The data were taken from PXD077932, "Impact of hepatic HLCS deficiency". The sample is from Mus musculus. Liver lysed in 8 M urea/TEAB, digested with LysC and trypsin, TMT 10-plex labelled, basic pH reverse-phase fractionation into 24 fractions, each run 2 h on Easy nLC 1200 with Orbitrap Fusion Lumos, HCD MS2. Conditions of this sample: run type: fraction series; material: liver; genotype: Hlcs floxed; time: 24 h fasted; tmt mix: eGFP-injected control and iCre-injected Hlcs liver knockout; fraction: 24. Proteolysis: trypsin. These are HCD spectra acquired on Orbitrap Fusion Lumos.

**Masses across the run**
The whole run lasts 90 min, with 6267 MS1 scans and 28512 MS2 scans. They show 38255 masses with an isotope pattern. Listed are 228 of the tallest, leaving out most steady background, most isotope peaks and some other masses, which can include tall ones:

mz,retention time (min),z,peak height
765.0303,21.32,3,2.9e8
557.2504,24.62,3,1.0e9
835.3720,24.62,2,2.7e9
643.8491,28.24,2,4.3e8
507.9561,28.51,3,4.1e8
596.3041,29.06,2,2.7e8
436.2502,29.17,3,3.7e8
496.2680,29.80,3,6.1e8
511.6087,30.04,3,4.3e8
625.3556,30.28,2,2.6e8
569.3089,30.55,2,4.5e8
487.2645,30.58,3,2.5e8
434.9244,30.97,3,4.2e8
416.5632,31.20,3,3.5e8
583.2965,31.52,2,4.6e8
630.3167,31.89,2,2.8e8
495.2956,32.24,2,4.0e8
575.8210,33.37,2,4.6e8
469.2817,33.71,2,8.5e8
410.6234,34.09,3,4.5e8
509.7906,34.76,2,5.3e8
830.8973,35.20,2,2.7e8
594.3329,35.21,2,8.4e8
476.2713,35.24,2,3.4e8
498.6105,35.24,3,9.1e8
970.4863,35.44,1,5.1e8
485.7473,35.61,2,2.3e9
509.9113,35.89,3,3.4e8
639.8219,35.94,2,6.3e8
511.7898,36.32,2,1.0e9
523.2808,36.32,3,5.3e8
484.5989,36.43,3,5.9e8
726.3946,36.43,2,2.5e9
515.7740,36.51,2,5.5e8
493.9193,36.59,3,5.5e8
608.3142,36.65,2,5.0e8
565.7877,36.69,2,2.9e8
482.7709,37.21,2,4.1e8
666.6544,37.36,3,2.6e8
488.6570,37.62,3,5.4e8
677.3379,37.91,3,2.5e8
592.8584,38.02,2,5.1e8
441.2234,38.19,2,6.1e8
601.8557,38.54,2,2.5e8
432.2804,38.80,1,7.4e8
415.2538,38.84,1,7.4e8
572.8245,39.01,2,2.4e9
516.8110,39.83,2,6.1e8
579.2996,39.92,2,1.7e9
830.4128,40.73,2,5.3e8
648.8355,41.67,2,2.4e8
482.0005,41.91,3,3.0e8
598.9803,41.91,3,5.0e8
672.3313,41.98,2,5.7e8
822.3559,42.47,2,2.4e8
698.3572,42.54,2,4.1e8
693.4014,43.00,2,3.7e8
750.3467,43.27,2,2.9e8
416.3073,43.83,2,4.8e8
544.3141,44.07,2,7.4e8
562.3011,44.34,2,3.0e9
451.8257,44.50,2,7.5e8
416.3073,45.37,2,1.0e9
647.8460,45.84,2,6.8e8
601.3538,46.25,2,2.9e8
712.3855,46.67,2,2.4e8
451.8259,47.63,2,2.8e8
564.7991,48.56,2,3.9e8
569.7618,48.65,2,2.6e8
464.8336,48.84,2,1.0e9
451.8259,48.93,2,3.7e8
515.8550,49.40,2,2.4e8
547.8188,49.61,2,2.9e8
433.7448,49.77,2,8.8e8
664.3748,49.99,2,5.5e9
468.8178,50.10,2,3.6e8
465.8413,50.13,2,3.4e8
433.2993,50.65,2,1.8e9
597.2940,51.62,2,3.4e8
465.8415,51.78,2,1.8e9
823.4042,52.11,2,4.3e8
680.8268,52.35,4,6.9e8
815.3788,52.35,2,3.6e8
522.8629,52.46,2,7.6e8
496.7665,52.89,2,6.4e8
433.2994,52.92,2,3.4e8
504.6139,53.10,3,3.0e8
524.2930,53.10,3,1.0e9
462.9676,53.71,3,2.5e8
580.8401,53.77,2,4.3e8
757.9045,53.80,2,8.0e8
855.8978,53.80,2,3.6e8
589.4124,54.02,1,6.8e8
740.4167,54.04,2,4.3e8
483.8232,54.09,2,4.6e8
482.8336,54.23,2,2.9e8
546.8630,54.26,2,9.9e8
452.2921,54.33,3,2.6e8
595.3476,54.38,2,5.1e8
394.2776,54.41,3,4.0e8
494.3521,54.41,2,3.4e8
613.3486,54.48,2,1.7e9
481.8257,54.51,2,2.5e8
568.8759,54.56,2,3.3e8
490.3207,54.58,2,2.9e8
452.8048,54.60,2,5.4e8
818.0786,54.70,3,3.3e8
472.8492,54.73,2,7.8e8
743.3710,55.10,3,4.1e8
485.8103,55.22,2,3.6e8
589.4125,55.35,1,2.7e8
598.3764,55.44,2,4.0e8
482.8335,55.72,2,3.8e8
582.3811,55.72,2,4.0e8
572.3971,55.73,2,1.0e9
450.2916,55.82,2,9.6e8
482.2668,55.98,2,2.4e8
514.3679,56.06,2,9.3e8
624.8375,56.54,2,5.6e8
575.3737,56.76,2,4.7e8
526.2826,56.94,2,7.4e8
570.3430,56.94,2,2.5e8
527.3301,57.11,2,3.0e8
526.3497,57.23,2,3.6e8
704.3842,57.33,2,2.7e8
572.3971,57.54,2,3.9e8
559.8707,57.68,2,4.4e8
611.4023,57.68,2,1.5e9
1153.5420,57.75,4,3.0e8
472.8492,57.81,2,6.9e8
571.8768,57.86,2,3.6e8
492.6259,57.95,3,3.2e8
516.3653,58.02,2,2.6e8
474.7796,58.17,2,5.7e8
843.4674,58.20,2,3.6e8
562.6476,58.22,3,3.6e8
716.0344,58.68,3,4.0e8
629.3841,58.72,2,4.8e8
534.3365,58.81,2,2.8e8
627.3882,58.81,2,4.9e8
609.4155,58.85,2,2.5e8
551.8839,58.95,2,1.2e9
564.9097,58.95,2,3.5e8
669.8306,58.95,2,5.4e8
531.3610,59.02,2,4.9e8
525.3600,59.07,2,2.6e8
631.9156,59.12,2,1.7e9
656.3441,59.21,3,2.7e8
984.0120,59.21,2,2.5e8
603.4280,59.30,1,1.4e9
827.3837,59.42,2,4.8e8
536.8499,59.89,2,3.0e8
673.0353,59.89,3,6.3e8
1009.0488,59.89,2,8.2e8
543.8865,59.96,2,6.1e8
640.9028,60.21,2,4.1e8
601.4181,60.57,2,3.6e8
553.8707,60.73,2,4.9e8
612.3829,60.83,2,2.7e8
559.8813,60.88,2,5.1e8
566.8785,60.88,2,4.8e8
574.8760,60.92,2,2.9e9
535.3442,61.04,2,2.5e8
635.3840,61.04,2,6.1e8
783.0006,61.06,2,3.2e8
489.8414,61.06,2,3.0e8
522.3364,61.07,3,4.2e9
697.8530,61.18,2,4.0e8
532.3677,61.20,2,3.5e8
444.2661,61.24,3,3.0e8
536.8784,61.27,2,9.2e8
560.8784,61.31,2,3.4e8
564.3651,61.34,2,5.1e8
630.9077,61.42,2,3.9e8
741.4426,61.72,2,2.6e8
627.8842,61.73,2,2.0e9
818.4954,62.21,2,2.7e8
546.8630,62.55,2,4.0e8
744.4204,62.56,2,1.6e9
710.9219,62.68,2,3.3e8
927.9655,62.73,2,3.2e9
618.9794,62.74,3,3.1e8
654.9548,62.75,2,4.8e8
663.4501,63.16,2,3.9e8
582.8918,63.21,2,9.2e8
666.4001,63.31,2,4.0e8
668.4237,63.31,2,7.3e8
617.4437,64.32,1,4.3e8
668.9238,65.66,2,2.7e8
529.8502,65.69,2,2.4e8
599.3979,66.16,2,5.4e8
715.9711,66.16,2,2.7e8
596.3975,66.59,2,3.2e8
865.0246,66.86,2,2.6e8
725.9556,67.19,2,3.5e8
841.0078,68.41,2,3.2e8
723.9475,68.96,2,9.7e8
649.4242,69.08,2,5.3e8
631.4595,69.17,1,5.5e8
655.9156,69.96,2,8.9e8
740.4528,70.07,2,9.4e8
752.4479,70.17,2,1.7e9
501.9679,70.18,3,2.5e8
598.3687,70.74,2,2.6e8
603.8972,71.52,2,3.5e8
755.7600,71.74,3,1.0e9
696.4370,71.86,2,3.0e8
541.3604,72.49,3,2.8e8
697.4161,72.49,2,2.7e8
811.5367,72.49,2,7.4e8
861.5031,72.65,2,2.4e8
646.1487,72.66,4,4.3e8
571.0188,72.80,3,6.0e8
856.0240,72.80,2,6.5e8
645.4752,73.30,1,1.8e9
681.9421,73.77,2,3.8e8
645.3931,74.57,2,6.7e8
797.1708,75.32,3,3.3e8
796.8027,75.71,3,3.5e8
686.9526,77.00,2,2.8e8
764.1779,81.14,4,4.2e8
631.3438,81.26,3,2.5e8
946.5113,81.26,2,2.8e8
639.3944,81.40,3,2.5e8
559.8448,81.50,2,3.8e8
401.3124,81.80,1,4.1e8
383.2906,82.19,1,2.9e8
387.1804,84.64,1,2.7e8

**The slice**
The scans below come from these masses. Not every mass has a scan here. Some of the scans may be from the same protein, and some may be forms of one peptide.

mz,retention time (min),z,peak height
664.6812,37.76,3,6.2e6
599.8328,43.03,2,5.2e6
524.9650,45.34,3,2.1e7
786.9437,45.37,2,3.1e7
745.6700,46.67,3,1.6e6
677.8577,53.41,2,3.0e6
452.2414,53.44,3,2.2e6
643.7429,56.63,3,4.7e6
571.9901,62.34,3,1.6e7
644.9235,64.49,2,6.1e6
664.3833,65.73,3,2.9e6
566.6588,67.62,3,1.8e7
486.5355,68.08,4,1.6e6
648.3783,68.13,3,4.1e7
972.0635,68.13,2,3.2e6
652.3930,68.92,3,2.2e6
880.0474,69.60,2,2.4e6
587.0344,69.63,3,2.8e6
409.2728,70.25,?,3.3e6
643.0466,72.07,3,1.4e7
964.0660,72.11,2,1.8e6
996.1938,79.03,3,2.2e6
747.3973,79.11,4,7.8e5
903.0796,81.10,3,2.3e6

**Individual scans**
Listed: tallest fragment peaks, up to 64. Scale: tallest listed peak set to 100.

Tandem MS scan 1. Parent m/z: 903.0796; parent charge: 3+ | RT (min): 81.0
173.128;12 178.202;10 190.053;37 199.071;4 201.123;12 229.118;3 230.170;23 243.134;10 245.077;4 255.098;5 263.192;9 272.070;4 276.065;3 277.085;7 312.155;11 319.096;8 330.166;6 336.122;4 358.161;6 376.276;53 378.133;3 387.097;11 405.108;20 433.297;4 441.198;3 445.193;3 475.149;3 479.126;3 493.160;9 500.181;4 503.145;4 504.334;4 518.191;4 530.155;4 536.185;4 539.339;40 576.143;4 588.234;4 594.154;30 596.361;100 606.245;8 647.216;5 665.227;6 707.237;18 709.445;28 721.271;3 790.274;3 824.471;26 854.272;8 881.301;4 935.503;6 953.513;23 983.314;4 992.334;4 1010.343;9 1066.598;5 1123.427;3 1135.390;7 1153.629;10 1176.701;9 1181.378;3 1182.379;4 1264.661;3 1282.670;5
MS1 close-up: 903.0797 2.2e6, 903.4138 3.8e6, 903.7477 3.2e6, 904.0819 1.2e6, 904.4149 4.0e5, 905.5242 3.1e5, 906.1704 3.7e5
Call: (ac)-M(ox)EC(cam)DLM(ox)ETDILESLEDLGYK(tmt) - 99%
Annotation:
  376.276 y1
  539.339 y2
  596.361 y3
  709.445 y4
  824.471 y5
  953.513 y6
  1066.598 y7
  1153.629 y8
  1282.670 y9
  190.053 b1
  319.096 b2
  479.126 b3
  594.154 b4
  707.237 b5
  854.272 b6
  983.314 b7
  935.503 y6-H2O
  1264.661 y9-H2O
  255.098 b2-CH4SO
  530.155 b4-CH4SO
  576.143 b4-H2O
  790.274 b6-CH4SO
  1135.390 b9-CH4SO
  1181.378 b9-H2O
  173.128 int(SL-CO)
  201.123 int(SL)
  229.118 int(DL)
  243.134 int(LE)
  245.077 int(ED)
  276.065 int(C(cam)D)
  277.085 int(M(ox)E)
  312.155 int(TDI-H2O)
  330.166 int(TDI)
  358.161 int(LED)
  378.133 int(M(ox)ET)
  387.097 int(EC(cam)D-H2O)
  405.108 int(EC(cam)D)
  445.193 int(SLED)
  493.160 int(M(ox)ETD)
  518.191 int(EC(cam)DL)
  536.185 int(C(cam)DLM(ox))
  230.170 cleaved tag
  1182.379 b9-H2O isotope

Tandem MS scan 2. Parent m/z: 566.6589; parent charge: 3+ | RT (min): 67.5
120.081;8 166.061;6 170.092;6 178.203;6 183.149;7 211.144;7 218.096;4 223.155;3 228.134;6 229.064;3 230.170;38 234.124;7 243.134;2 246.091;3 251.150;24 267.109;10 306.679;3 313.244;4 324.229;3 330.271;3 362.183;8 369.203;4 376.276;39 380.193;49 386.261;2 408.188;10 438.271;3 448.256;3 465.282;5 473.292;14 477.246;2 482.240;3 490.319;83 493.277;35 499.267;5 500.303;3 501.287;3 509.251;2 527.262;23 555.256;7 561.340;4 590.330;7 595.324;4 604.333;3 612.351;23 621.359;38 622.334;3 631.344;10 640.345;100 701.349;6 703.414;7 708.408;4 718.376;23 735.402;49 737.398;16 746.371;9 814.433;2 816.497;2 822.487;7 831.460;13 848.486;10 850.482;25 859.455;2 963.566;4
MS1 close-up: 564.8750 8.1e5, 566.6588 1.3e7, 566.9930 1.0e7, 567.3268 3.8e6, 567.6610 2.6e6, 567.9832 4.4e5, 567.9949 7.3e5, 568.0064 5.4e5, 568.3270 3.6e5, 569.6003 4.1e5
Call: IHELFPLLNMNK(tmt) - 99%
Annotation:
  376.276 y1
  490.319 y2
  621.359 y3
  735.402 y4
  848.486 y5
  251.150 b2
  380.193 b3
  493.277 b4
  640.345 b5
  737.398 b6
  369.203 b6^2
  850.482 b7
  963.566 b8
  473.292 y2-NH3
  604.333 y3-NH3
  718.376 y4-NH3
  831.460 y5-NH3
  362.183 b3-H2O
  622.334 b5-H2O
  223.155 a2
  465.282 a4
  612.351 a5
  822.487 a7
  183.149 int(PL-CO)
  211.144 int(PL)
  218.096 int(NM-CO)
  228.134 int(LN)
  243.134 int(EL)
  246.091 int(NM)
  267.109 int(HE)
  324.229 int(PLL)
  438.271 int(PLLN)
  527.262 int(HELF)
  120.081 immonium F
  230.170 cleaved tag

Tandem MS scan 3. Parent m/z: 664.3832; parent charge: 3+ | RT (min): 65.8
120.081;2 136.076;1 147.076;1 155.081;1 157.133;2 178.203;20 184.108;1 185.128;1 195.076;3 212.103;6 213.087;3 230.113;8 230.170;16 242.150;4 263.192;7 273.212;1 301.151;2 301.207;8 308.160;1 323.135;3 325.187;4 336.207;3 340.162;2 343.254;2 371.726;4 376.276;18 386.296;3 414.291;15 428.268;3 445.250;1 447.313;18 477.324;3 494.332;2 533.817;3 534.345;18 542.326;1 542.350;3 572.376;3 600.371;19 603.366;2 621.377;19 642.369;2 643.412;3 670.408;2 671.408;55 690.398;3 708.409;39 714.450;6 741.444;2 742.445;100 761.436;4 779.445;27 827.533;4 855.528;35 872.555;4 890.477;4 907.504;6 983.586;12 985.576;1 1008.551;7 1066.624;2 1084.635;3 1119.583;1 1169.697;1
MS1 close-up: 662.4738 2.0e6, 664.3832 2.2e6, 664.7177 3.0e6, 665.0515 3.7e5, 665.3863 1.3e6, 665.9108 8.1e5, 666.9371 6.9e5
Call: (tmt)-AIWAALQTQASSSAK(tmt) - 99%
Annotation:
  376.276 y1
  447.313 y2
  534.345 y3
  621.377 y4
  708.409 y5
  779.445 y6
  907.504 y7
  1008.551 y8
  301.207 b1
  414.291 b2
  600.371 b3
  671.408 b4
  742.445 b5
  855.528 b6
  983.586 b7
  1084.635 b8
  603.366 y4-H2O
  690.398 y5-H2O
  761.436 y6-H2O
  890.477 y7-NH3
  445.250 y7-H2O^2
  1119.583 y9-NH3
  1066.624 b8-H2O
  273.212 a1
  386.296 a2
  572.376 a3
  643.412 a4
  714.450 a5
  827.533 a6
  157.133 int(AL-CO)
  185.128 int(AL)
  212.103 int(QT-H2O)
  230.113 int(QT)
  242.150 int(LQ)
  301.151 int(TQA)
  230.170 cleaved tag

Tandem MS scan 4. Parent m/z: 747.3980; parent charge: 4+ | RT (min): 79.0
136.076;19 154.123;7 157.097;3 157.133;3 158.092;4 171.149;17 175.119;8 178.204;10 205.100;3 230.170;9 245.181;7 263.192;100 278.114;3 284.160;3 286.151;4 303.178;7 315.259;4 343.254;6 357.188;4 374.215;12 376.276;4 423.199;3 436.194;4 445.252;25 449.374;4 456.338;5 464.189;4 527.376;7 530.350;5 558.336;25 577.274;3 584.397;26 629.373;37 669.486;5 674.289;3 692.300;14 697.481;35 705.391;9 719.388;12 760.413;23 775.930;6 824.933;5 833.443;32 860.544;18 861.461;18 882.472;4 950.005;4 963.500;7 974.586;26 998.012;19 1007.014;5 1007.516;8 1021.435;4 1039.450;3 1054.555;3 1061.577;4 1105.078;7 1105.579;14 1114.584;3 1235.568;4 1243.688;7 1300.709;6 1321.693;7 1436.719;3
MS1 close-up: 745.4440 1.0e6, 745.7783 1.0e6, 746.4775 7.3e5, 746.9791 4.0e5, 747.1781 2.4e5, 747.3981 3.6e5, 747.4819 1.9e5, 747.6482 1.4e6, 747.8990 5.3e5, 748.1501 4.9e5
Call: (tmt)-ILAGLYNPGDGHIDPYSLTMALAAGAR - 99%
Annotation:
  175.119 y1
  303.178 y3
  374.215 y4
  445.252 y5
  558.336 y6
  629.373 y7
  760.413 y8
  861.461 y9
  1061.577 y11
  1321.693 y13
  1436.719 y14
  343.254 b1
  456.338 b2
  527.376 b3
  584.397 b4
  697.481 b5
  860.544 b6
  974.586 b7
  1243.688 b10
  1300.709 b11
  719.388 b12^2
  775.930 b13^2
  833.443 b14^2
  963.500 b16^2
  1007.014 b17^2
  158.092 y1-NH3
  286.151 y3-NH3
  357.188 y4-NH3
  824.933 b14-NH3^2
  998.012 b17-H2O^2
  1054.555 b18-H2O^2
  1105.078 b19-H2O^2
  1105.579 b19-NH3^2
  315.259 a1
  669.486 a5
  278.114 int(YN)
  423.199 int(DGHI)
  464.189 int(PGDGH)
  577.274 int(PGDGHI)
  136.076 immonium Y
  230.170 cleaved tag
  1007.516 b17^2 isotope

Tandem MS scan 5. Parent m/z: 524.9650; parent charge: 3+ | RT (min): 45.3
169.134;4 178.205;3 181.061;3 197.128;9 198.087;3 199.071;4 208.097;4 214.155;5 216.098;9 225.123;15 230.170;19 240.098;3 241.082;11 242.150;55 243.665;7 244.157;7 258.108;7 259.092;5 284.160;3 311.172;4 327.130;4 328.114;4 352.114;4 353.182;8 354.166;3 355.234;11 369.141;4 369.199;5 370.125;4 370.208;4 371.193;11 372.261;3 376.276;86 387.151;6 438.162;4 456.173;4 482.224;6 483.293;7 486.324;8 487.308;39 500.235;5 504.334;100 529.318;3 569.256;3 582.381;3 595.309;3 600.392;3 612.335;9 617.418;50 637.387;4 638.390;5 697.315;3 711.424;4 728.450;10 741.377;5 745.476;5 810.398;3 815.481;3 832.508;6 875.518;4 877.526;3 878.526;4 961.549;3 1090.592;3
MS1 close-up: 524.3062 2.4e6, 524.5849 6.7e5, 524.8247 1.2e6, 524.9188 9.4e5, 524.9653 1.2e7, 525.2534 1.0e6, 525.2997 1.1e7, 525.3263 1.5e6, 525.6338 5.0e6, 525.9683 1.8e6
Call: LQLQEESQLQK(tmt) - 99%
Annotation:
  376.276 y1
  504.334 y2
  617.418 y3
  745.476 y4
  832.508 y5
  961.549 y6
  1090.592 y7
  242.150 b2
  355.234 b3
  483.293 b4
  612.335 b5
  741.377 b6
  486.324 y2-H2O
  487.308 y2-NH3
  244.157 y2-NH3^2
  600.392 y3-NH3
  728.450 y4-NH3
  815.481 y5-NH3
  225.123 b2-NH3
  595.309 b5-NH3
  810.398 b7-H2O
  214.155 a2
  198.087 int(SQ-H2O)
  216.098 int(SQ)
  240.098 int(QE-H2O)
  241.082 int(EE-H2O)
  258.108 int(QE)
  259.092 int(EE)
  353.182 int(LQE-H2O)
  369.141 int(QEE-H2O)
  370.208 int(QLQ)
  371.193 int(LQE)
  387.151 int(QEE)
  500.235 int(LQEE)
  230.170 cleaved tag

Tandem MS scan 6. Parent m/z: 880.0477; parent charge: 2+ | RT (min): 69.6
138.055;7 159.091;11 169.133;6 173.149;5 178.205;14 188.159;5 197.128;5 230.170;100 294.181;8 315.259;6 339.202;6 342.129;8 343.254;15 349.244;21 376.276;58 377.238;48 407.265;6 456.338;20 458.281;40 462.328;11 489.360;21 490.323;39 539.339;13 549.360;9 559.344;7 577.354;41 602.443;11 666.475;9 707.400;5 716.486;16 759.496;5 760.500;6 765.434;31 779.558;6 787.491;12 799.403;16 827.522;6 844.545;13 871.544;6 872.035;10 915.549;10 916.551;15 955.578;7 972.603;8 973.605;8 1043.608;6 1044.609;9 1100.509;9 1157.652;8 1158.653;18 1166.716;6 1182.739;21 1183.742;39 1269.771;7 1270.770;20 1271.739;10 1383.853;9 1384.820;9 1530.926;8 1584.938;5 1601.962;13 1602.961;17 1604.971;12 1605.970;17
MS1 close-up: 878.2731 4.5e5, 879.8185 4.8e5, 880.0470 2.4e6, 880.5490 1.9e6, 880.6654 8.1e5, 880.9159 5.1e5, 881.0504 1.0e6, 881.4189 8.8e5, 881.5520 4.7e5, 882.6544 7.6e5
Call: (tmt)-FLSPLQQNLLK(tmt) - 99%
Annotation:
  376.276 y1
  489.360 y2
  602.443 y3
  716.486 y4
  844.545 y5
  972.603 y6
  1182.739 y8
  1269.771 y9
  377.238 b1
  490.323 b2
  577.354 b3
  787.491 b5
  915.549 b6
  1043.608 b7
  1157.652 b8
  827.522 y5-NH3
  955.578 y6-NH3
  559.344 b3-H2O
  349.244 a1
  462.328 a2
  549.360 a3
  759.496 a5
  339.202 int(PLQ)
  230.170 cleaved tag
  973.605 y6 isotope

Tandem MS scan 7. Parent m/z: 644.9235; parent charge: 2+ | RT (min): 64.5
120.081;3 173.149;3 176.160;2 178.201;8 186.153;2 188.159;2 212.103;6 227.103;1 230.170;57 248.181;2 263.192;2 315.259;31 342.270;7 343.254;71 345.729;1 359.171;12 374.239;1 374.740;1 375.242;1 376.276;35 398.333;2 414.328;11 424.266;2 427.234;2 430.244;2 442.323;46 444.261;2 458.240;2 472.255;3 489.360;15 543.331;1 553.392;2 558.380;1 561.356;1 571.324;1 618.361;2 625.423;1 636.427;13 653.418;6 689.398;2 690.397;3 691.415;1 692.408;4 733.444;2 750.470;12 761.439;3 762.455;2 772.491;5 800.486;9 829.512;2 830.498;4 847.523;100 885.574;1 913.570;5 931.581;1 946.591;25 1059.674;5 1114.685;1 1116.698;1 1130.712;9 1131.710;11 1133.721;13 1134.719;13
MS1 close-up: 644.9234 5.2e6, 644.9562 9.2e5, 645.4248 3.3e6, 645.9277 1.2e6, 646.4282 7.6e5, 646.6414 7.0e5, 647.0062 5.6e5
Call: (tmt)-IVPNFIK(tmt) - 99%
Annotation:
  376.276 y1
  489.360 y2
  636.427 y3
  750.470 y4
  847.523 y5
  424.266 y5^2
  946.591 y6
  343.254 b1
  442.323 b2
  653.418 b4
  800.486 b5
  913.570 b6
  733.444 y4-NH3
  830.498 y5-NH3
  315.259 a1
  414.328 a2
  625.423 a4
  772.491 a5
  885.574 a6
  212.103 int(PN)
  359.171 int(PNF)
  458.240 int(VPNF)
  472.255 int(PNFI)
  120.081 immonium F
  230.170 cleaved tag

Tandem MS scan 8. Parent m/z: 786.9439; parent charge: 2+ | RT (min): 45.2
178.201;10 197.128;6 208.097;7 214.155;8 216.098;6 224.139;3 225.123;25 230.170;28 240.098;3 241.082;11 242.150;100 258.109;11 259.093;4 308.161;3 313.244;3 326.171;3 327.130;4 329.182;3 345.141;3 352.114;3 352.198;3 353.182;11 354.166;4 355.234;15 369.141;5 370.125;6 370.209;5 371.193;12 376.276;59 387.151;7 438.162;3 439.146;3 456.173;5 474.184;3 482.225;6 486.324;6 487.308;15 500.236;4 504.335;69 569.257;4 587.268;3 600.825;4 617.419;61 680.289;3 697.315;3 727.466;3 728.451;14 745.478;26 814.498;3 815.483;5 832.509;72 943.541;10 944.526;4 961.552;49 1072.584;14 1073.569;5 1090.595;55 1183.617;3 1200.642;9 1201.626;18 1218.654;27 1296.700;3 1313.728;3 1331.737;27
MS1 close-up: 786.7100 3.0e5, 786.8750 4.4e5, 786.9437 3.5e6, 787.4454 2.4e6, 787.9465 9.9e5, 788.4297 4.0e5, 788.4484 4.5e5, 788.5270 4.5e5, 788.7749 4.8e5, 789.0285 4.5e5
The same neutral mass as scan 5, in a different charge state and at about the same time. Recurring here: scan 5's b3, y1, y2, y3, y4, y5, y6 and y7.
Call: LQLQEESQLQK(tmt) - 99%
Annotation:
  376.276 y1
  504.335 y2
  617.419 y3
  745.478 y4
  832.509 y5
  961.552 y6
  1090.595 y7
  1218.654 y8
  1331.737 y9
  242.150 b2
  355.234 b3
  486.324 y2-H2O
  487.308 y2-NH3
  727.466 y4-H2O
  728.451 y4-NH3
  814.498 y5-H2O
  815.483 y5-NH3
  943.541 y6-H2O
  944.526 y6-NH3
  1072.584 y7-H2O
  1073.569 y7-NH3
  1200.642 y8-H2O
  1201.626 y8-NH3
  600.825 y8-H2O^2
  1313.728 y9-H2O
  224.139 b2-H2O
  225.123 b2-NH3
  214.155 a2
  216.098 int(SQ)
  240.098 int(QE-H2O)
  241.082 int(EE-H2O)
  258.109 int(QE)
  259.093 int(EE)
  327.130 int(ESQ-H2O)
  329.182 int(SQL)
  345.141 int(ESQ)
  353.182 int(LQE-H2O)
  369.141 int(QEE-H2O)
  370.209 int(QLQ)
  371.193 int(LQE)
  387.151 int(QEE)
  474.184 int(QEES)
  500.236 int(LQEE)
  230.170 cleaved tag

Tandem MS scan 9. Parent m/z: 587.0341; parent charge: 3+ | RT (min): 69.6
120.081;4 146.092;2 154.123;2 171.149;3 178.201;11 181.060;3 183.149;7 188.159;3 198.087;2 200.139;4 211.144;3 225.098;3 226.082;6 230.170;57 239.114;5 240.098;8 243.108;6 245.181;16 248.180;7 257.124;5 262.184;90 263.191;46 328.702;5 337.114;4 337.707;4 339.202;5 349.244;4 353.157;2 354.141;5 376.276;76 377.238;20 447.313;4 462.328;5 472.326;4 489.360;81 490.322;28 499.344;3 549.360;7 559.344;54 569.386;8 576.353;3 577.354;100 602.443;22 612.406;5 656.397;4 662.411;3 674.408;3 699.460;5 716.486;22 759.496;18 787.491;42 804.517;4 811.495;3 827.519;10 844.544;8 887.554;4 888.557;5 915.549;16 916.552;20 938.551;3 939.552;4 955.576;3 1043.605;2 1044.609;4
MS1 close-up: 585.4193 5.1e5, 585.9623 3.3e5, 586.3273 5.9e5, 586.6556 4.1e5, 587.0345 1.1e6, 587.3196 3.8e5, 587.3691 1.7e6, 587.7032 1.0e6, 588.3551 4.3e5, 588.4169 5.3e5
The same neutral mass as scan 6, in a different charge state and at about the same time. Recurring here: that scan's b5, b6, b7, y1, y2, y3, y4 and y5.
Call: (tmt)-FLSPLQQNLLK(tmt) - 99%
Annotation:
  376.276 y1
  489.360 y2
  245.181 y2^2
  602.443 y3
  716.486 y4
  844.544 y5
  377.238 b1
  490.322 b2
  577.354 b3
  674.408 b4
  787.491 b5
  915.549 b6
  1043.605 b7
  699.460 y4-NH3
  827.519 y5-NH3
  955.576 y6-NH3
  559.344 b3-H2O
  656.397 b4-H2O
  349.244 a1
  462.328 a2
  549.360 a3
  759.496 a5
  887.554 a6
  183.149 int(PL-CO)
  211.144 int(PL)
  243.108 int(QN)
  257.124 int(QQ)
  339.202 int(PLQ)
  120.081 immonium F
  230.170 cleaved tag

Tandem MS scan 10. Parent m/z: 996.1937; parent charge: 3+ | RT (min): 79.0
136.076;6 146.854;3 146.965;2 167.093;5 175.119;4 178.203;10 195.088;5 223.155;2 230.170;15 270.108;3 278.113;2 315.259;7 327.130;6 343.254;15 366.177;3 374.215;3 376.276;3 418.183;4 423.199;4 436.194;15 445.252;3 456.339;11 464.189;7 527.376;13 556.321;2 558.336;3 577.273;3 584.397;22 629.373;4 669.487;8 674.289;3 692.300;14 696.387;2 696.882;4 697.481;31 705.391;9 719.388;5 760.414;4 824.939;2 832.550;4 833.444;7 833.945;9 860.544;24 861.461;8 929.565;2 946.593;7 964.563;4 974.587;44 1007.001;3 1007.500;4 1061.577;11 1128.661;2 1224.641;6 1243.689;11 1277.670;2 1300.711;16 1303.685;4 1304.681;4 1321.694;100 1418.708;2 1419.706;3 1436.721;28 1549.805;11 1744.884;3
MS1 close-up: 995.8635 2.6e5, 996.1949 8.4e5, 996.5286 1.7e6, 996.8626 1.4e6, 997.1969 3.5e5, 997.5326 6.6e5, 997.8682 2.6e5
The same neutral mass as scan 4, in a different charge state and at about the same time. The peaks in common include that scan's y5, y6, y7, y8, y9, y11, y13 and y14.
Call: (tmt)-ILAGLYNPGDGHIDPYSLTMALAAGAR - 99%
Annotation:
  175.119 y1
  374.215 y4
  445.252 y5
  558.336 y6
  629.373 y7
  760.414 y8
  861.461 y9
  1061.577 y11
  1224.641 y12
  1321.694 y13
  1436.721 y14
  1549.805 y15
  343.254 b1
  456.339 b2
  527.376 b3
  584.397 b4
  697.481 b5
  860.544 b6
  974.587 b7
  1128.661 b9
  1243.689 b10
  1300.711 b11
  719.388 b12^2
  833.444 b14^2
  1303.685 y13-H2O
  1418.708 y14-H2O
  1419.706 y14-NH3
  315.259 a1
  669.487 a5
  832.550 a6
  946.593 a7
  167.093 int(GH-CO)
  195.088 int(GH)
  270.108 int(PGD)
  278.113 int(YN)
  327.130 int(PGDG)
  366.177 int(HID)
  423.199 int(DGHI)
  464.189 int(PGDGH)
  577.273 int(PGDGHI)
  136.076 immonium Y
  230.170 cleaved tag
  833.945 b14^2 isotope
  1304.681 y13-H2O isotope

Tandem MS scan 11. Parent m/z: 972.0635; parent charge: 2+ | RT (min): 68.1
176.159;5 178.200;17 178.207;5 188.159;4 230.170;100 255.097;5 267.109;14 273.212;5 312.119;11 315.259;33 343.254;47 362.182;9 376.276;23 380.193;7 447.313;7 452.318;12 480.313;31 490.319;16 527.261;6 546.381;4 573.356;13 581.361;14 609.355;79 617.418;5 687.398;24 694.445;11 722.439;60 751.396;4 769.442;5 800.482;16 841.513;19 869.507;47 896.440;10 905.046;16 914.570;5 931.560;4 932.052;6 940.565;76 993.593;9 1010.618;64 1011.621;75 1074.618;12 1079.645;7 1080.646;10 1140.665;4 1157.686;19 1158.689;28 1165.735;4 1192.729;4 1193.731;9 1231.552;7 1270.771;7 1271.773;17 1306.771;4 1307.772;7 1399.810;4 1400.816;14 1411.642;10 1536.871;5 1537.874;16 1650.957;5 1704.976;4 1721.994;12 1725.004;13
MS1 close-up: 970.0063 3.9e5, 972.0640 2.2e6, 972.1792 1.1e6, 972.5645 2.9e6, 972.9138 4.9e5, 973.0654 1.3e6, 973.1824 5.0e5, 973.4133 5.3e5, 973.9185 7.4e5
Call: (tmt)-IHELFPLLNM(ox)NK(tmt) - 99%
Annotation:
  376.276 y1
  490.319 y2
  751.396 y4
  1074.618 y7
  343.254 b1
  480.313 b2
  609.355 b3
  722.439 b4
  869.507 b5
  1079.645 b7
  1192.729 b8
  1306.771 b9
  573.356 y3-CH4SO
  687.398 y4-CH4SO
  800.482 y5-CH4SO
  1010.618 y7-CH4SO
  1157.686 y8-CH4SO
  1270.771 y9-CH4SO
  1399.810 y10-CH4SO
  1536.871 y11-CH4SO
  315.259 a1
  452.318 a2
  581.361 a3
  694.445 a4
  841.513 a5
  362.182 int(HEL-H2O)
  380.193 int(HEL)
  527.261 int(HELF)
  230.170 cleaved tag
  1011.621 y7-CH4SO isotope
  1080.646 b7 isotope

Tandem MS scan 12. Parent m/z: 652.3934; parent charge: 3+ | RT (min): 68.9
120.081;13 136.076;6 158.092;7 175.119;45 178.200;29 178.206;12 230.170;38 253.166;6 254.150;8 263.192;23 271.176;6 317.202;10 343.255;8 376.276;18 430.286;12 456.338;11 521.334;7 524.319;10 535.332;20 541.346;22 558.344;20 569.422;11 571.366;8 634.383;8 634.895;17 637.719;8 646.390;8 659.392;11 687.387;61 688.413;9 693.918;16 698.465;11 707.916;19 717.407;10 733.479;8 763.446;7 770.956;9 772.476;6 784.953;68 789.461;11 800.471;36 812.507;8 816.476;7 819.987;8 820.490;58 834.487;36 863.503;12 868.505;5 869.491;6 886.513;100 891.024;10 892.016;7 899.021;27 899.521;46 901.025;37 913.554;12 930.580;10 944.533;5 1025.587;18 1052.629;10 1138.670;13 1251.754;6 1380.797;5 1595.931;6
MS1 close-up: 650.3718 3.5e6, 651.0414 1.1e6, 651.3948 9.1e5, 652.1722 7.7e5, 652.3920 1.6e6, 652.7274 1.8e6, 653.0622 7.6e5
Call: (tmt)-SLQELLRPTFPGVIR - 99%
Annotation:
  175.119 y1
  541.346 y5
  271.176 y5^2
  688.413 y6
  789.461 y7
  886.513 y8
  634.895 y11^2
  763.446 y13^2
  819.987 y14^2
  317.202 b1
  430.286 b2
  558.344 b3
  687.387 b4
  800.471 b5
  913.554 b6
  535.332 b7^2
  634.383 b9^2
  707.916 b10^2
  784.953 b12^2
  834.487 b13^2
  891.024 b14^2
  158.092 y1-NH3
  524.319 y5-NH3
  868.505 y8-H2O
  869.491 y8-NH3
  1025.587 y9-NH3
  1138.670 y10-NH3
  1251.754 y11-NH3
  1380.797 y12-NH3
  1052.629 b7-NH3
  659.392 a4
  772.476 a5
  646.390 precursor-H2O^3
  254.150 int(PGV)
  120.081 immonium F
  230.170 cleaved tag

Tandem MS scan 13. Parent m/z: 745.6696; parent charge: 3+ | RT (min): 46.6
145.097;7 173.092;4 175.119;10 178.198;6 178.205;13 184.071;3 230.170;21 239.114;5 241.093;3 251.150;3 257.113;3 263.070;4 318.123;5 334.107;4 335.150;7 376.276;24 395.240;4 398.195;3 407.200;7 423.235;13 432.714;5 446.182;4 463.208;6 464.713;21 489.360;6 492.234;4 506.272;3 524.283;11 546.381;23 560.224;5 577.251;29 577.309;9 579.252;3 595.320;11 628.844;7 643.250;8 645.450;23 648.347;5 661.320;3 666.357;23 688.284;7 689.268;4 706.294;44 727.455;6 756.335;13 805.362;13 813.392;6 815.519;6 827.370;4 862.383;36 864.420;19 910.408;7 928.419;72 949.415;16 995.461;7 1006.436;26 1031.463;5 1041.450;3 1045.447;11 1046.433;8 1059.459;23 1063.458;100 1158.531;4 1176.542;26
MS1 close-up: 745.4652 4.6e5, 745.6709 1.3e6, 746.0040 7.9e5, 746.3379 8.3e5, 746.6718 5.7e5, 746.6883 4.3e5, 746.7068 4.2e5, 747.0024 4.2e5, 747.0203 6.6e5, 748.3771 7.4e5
Call: TAIHTAAM(ox)DMLGGSGVENQC(cam)R - 99%
Annotation:
  175.119 y1
  335.150 y2
  463.208 y3
  577.251 y4
  706.294 y5
  805.362 y6
  862.383 y7
  949.415 y8
  1006.436 y9
  1063.458 y10
  1176.542 y11
  173.092 b2
  423.235 b4
  524.283 b5
  595.320 b6
  666.357 b7
  813.392 b8
  407.200 b8^2
  928.419 b9
  464.713 b9^2
  1059.459 b10
  318.123 y2-NH3
  446.182 y3-NH3
  560.224 y4-NH3
  688.284 y5-H2O
  689.268 y5-NH3
  1045.447 y10-H2O
  1046.433 y10-NH3
  1158.531 y11-H2O
  506.272 b5-H2O
  577.309 b6-H2O
  648.347 b7-H2O
  398.195 b8-H2O^2
  864.420 b9-CH4SO
  910.408 b9-H2O
  995.461 b10-CH4SO
  1041.450 b10-H2O
  145.097 a2
  395.240 a4
  1031.463 a10
  239.114 int(HT)
  251.150 int(IH)
  263.070 int(M(ox)D)
  334.107 int(AM(ox)D)

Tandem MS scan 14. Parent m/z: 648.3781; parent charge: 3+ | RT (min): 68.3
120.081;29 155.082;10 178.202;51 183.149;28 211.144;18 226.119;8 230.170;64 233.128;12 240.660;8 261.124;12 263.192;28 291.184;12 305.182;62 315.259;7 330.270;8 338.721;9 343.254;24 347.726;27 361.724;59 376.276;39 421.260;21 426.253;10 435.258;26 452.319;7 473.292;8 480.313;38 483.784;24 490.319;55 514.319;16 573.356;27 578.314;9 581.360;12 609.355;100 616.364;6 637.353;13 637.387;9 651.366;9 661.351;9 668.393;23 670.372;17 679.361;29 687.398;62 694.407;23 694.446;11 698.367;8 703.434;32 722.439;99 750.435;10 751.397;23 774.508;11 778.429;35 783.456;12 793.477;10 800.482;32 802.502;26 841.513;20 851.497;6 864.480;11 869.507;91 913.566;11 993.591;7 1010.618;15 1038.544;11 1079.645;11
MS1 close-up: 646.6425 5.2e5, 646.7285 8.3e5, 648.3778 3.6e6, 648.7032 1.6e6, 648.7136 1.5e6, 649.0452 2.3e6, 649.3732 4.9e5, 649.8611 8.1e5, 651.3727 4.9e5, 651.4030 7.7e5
Same neutral mass as scan 11, in a different charge state and at about the same time. The peaks in common include that scan's b2, b3, b4, b5, b7, y1, y2 and y4.
Call: (tmt)-IHELFPLLNM(ox)NK(tmt) - 99%
Annotation:
  376.276 y1
  490.319 y2
  637.353 y3
  751.397 y4
  864.480 y5
  343.254 b1
  480.313 b2
  240.660 b2^2
  609.355 b3
  305.182 b3^2
  722.439 b4
  361.724 b4^2
  869.507 b5
  435.258 b5^2
  483.784 b6^2
  1079.645 b7
  473.292 y2-NH3
  573.356 y3-CH4SO
  687.398 y4-CH4SO
  800.482 y5-CH4SO
  913.566 y6-CH4SO
  1010.618 y7-CH4SO
  851.497 b5-H2O
  426.253 b5-H2O^2
  315.259 a1
  452.319 a2
  581.360 a3
  694.446 a4
  841.513 a5
  183.149 int(PL-CO)
  211.144 int(PL)
  120.081 immonium F
  230.170 cleaved tag
Apparently also in the isolation window: (tmt)-SFNTVPYIVGFNK(tmt) [z=3] - b3 578.314, y3 637.387, b4 679.361, y4 694.407, b5 778.429, y5 793.477, b7 1038.544

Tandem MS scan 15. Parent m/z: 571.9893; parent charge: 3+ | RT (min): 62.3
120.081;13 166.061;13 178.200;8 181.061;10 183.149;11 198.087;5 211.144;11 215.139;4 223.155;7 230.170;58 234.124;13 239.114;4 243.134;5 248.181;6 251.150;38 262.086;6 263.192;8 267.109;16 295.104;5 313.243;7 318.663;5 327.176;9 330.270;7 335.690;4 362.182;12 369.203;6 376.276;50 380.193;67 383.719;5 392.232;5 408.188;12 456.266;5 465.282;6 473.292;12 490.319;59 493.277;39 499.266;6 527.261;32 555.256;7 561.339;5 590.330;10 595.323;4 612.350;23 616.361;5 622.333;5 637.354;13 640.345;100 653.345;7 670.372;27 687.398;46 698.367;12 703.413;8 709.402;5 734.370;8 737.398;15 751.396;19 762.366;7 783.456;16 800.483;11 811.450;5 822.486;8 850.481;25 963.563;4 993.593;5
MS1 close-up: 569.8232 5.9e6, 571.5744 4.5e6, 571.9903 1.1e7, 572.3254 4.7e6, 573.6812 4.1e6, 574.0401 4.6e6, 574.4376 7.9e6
Compared with scan 11, the neutral mass is about 229.17 Da lighter. Shared peaks include that scan's y1, y2 and y4. Moved by the same mass: scan 11's b2 to 251.150, b3 to 380.193, b4 to 493.277, b5 to 640.345, b7 to 850.481.
Call: IHELFPLLNM(ox)NK(tmt) - 99%
Annotation:
  376.276 y1
  490.319 y2
  637.354 y3
  751.396 y4
  251.150 b2
  380.193 b3
  493.277 b4
  640.345 b5
  737.398 b6
  369.203 b6^2
  850.481 b7
  963.563 b8
  473.292 y2-NH3
  687.398 y4-CH4SO
  734.370 y4-NH3
  800.483 y5-CH4SO
  362.182 b3-H2O
  622.333 b5-H2O
  223.155 a2
  465.282 a4
  612.350 a5
  709.402 a6
  822.486 a7
  183.149 int(PL-CO)
  211.144 int(PL)
  215.139 int(EL-CO)
  239.114 int(HE-CO)
  243.134 int(EL)
  262.086 int(NM(ox))
  267.109 int(HE)
  527.261 int(HELF)
  120.081 immonium F
  230.170 cleaved tag

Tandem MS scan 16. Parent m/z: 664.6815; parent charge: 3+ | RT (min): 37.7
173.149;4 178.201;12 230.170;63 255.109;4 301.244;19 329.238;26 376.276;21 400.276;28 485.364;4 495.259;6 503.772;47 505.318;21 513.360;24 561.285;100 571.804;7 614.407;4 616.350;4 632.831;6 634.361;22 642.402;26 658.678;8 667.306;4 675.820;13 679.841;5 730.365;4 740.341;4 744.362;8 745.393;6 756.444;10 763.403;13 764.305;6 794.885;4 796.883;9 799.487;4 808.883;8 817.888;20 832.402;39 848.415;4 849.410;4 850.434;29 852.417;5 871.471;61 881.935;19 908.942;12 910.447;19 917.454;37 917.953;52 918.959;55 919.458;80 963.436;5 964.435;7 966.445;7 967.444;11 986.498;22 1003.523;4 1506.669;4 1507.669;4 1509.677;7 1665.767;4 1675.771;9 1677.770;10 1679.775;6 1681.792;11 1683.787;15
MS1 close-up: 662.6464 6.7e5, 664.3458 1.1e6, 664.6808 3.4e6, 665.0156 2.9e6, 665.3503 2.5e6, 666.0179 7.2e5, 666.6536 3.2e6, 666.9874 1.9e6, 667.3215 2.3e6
Call: (tmt)-VALENDDRSEEEK(tmt) - 99%
Annotation:
  376.276 y1
  505.318 y2
  634.361 y3
  763.403 y4
  850.434 y5
  503.772 y6^2
  561.285 y7^2
  675.820 y9^2
  740.341 y10^2
  796.883 y11^2
  832.402 y12^2
  329.238 b1
  400.276 b2
  513.360 b3
  642.402 b4
  756.444 b5
  871.471 b6
  986.498 b7
  571.804 b8^2
  679.841 b10^2
  744.362 b11^2
  808.883 b12^2
  616.350 y3-H2O
  745.393 y4-H2O
  495.259 y6-NH3^2
  667.306 y9-NH3^2
  301.244 a1
  485.364 a3
  614.407 a4
  658.678 precursor-H2O^3
  230.170 cleaved tag

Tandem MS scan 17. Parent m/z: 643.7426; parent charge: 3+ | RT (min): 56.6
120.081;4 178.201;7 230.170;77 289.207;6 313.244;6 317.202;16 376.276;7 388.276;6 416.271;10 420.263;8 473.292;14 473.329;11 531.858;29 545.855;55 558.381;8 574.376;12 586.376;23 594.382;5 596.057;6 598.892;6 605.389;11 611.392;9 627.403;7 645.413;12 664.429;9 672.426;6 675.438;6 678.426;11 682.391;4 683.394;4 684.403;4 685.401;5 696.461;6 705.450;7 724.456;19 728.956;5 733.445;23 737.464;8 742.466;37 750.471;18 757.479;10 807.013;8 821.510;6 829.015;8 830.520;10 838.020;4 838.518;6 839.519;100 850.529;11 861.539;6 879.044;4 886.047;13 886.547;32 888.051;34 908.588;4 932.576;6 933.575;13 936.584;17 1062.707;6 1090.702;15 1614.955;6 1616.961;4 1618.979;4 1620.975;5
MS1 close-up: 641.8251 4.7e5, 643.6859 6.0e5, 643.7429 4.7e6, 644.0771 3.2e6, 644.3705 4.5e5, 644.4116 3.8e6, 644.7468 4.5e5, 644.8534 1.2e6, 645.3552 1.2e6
Call: (tmt)-SVGLFK(tmt)PPATK(tmt)P - 99%
Annotation:
  473.329 y2
  574.376 y3
  645.413 y4
  742.466 y5
  839.519 y6
  420.263 y6^2
  598.892 y7^2
  672.426 y8^2
  757.479 y10^2
  807.013 y11^2
  317.202 b1
  416.271 b2
  473.292 b3
  586.376 b4
  733.445 b5
  1090.702 b6
  545.855 b6^2
  594.382 b7^2
  678.426 b9^2
  728.956 b10^2
  627.403 y4-H2O
  724.456 y5-H2O
  821.510 y6-H2O
  289.207 a1
  388.276 a2
  558.381 a4
  705.450 a5
  1062.707 a6
  675.438 int(GLFK(tmt))
  120.081 immonium F
  230.170 cleaved tag

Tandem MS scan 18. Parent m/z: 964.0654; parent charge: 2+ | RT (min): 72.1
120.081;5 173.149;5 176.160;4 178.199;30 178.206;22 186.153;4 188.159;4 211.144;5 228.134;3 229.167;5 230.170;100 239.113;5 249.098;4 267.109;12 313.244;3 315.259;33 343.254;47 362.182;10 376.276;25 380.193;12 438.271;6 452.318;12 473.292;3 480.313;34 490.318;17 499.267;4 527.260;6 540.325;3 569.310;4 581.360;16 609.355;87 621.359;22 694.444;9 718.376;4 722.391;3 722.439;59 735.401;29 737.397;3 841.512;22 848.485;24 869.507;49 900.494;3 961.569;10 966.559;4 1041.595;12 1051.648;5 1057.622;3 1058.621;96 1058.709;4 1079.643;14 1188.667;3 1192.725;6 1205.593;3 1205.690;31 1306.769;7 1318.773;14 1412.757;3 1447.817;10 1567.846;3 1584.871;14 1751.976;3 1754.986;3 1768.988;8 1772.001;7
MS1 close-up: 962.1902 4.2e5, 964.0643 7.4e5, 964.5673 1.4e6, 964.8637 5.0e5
Against scan 2, this peptide measures about 229.16 Da heavier. Shared peaks include that scan's y1, y2, y3, y4 and y5. Moved by the same mass: that scan's b2 to 480.313, b3 to 609.355, b4 to 722.439, b5 to 869.507, b6 to 966.559.
Call: (tmt)-IHELFPLLNMNK(tmt) - 99%
Annotation:
  376.276 y1
  490.318 y2
  621.359 y3
  735.401 y4
  848.485 y5
  961.569 y6
  1058.621 y7
  1205.690 y8
  1318.773 y9
  1447.817 y10
  1584.871 y11
  343.254 b1
  480.313 b2
  609.355 b3
  722.439 b4
  869.507 b5
  966.559 b6
  1079.643 b7
  540.325 b7^2
  1192.725 b8
  1306.769 b9
  473.292 y2-NH3
  718.376 y4-NH3
  1041.595 y7-NH3
  1188.667 y8-NH3
  1567.846 y11-NH3
  315.259 a1
  452.318 a2
  581.360 a3
  694.444 a4
  841.512 a5
  1051.648 a7
  211.144 int(PL)
  228.134 int(LN)
  239.113 int(HE-CO)
  249.098 int(HE-H2O)
  267.109 int(HE)
  362.182 int(HEL-H2O)
  380.193 int(HEL)
  438.271 int(PLLN)
  527.260 int(HELF)
  569.310 int(PLLNM)
  120.081 immonium F
  230.170 cleaved tag

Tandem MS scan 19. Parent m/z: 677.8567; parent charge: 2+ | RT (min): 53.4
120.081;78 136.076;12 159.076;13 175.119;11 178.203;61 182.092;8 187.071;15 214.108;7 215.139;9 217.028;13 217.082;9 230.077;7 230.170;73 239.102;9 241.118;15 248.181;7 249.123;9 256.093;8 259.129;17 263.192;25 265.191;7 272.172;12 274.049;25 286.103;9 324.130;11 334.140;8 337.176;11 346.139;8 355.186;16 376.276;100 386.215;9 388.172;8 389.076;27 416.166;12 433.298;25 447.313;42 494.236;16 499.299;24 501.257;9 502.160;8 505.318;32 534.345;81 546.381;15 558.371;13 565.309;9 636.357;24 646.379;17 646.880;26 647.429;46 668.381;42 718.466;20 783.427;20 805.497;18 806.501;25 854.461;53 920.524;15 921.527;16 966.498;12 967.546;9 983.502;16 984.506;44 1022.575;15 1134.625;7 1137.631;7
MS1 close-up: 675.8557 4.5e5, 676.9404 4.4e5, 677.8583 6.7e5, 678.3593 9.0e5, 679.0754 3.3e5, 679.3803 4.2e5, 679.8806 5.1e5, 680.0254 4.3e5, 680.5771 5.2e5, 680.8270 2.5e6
Call: DAFTDSALSAK(tmt) - 99%
Annotation:
  376.276 y1
  447.313 y2
  534.345 y3
  647.429 y4
  718.466 y5
  805.497 y6
  920.524 y7
  187.071 b2
  334.140 b3
  159.076 a2
  120.081 immonium F
  230.170 cleaved tag
  921.527 y7 isotope

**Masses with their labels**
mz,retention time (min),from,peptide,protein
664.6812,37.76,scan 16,(tmt)-VALENDDRSEEEK(tmt),Atxn2
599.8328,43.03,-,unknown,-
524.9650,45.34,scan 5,LQLQEESQLQK(tmt),Hsdl2
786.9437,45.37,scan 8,LQLQEESQLQK(tmt),Hsdl2
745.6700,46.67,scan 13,TAIHTAAM(ox)DMLGGSGVENQC(cam)R,Hsdl2
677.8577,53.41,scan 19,DAFTDSALSAK(tmt),Atxn2
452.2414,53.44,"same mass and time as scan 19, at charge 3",DAFTDSALSAK(tmt),Atxn2
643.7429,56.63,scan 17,(tmt)-SVGLFK(tmt)PPATK(tmt)P,Fam210b
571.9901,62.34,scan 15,IHELFPLLNM(ox)NK(tmt),Dmgdh
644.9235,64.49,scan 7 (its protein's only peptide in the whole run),(tmt)-IVPNFIK(tmt),Lancl2 (rests on one peptide)
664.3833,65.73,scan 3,(tmt)-AIWAALQTQASSSAK(tmt),Uggt1
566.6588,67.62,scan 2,IHELFPLLNMNK(tmt),Dmgdh
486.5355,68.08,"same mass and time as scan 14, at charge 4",(tmt)-IHELFPLLNM(ox)NK(tmt),Dmgdh
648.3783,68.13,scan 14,(tmt)-IHELFPLLNM(ox)NK(tmt),Dmgdh
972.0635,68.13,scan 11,(tmt)-IHELFPLLNM(ox)NK(tmt),Dmgdh
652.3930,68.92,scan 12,(tmt)-SLQELLRPTFPGVIR,Uggt1
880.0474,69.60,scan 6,(tmt)-FLSPLQQNLLK(tmt),Uggt1
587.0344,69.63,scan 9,(tmt)-FLSPLQQNLLK(tmt),Uggt1
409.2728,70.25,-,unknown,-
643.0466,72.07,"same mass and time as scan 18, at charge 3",(tmt)-IHELFPLLNMNK(tmt),Dmgdh
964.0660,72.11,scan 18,(tmt)-IHELFPLLNMNK(tmt),Dmgdh
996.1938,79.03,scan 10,(tmt)-ILAGLYNPGDGHIDPYSLTMALAAGAR,Dmgdh
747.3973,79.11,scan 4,(tmt)-ILAGLYNPGDGHIDPYSLTMALAAGAR,Dmgdh
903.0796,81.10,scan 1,(ac)-M(ox)EC(cam)DLM(ox)ETDILESLEDLGYK(tmt),Fam98a

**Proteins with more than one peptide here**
- Scans 2, 4, 10, 11, 14, 15 and 18: 2 peptides of Dimethylglycine dehydrogenase, mitochondrial (Dmgdh, Q9DBT9). These scans cover residues 162-200 of its 869 residues.
- Scans 3, 6, 9 and 12: 3 peptides of UDP-glucose:glycoprotein glucosyltransferase 1 (Uggt1, Q6P5E4). These scans cover residues 109-119, 476-490 and 813-827 of its 1551 residues.
- Scans 5, 8 and 13: 2 peptides of Hydroxysteroid dehydrogenase-like protein 2 (Hsdl2, Q2TPA8). These scans cover residues 199-219 and 299-309 of its 490 residues.
- Scans 16 and 19: 2 peptides of Ataxin-2 (Atxn2, O70305). These scans cover residues 321-331 and 427-439 of its 1285 residues.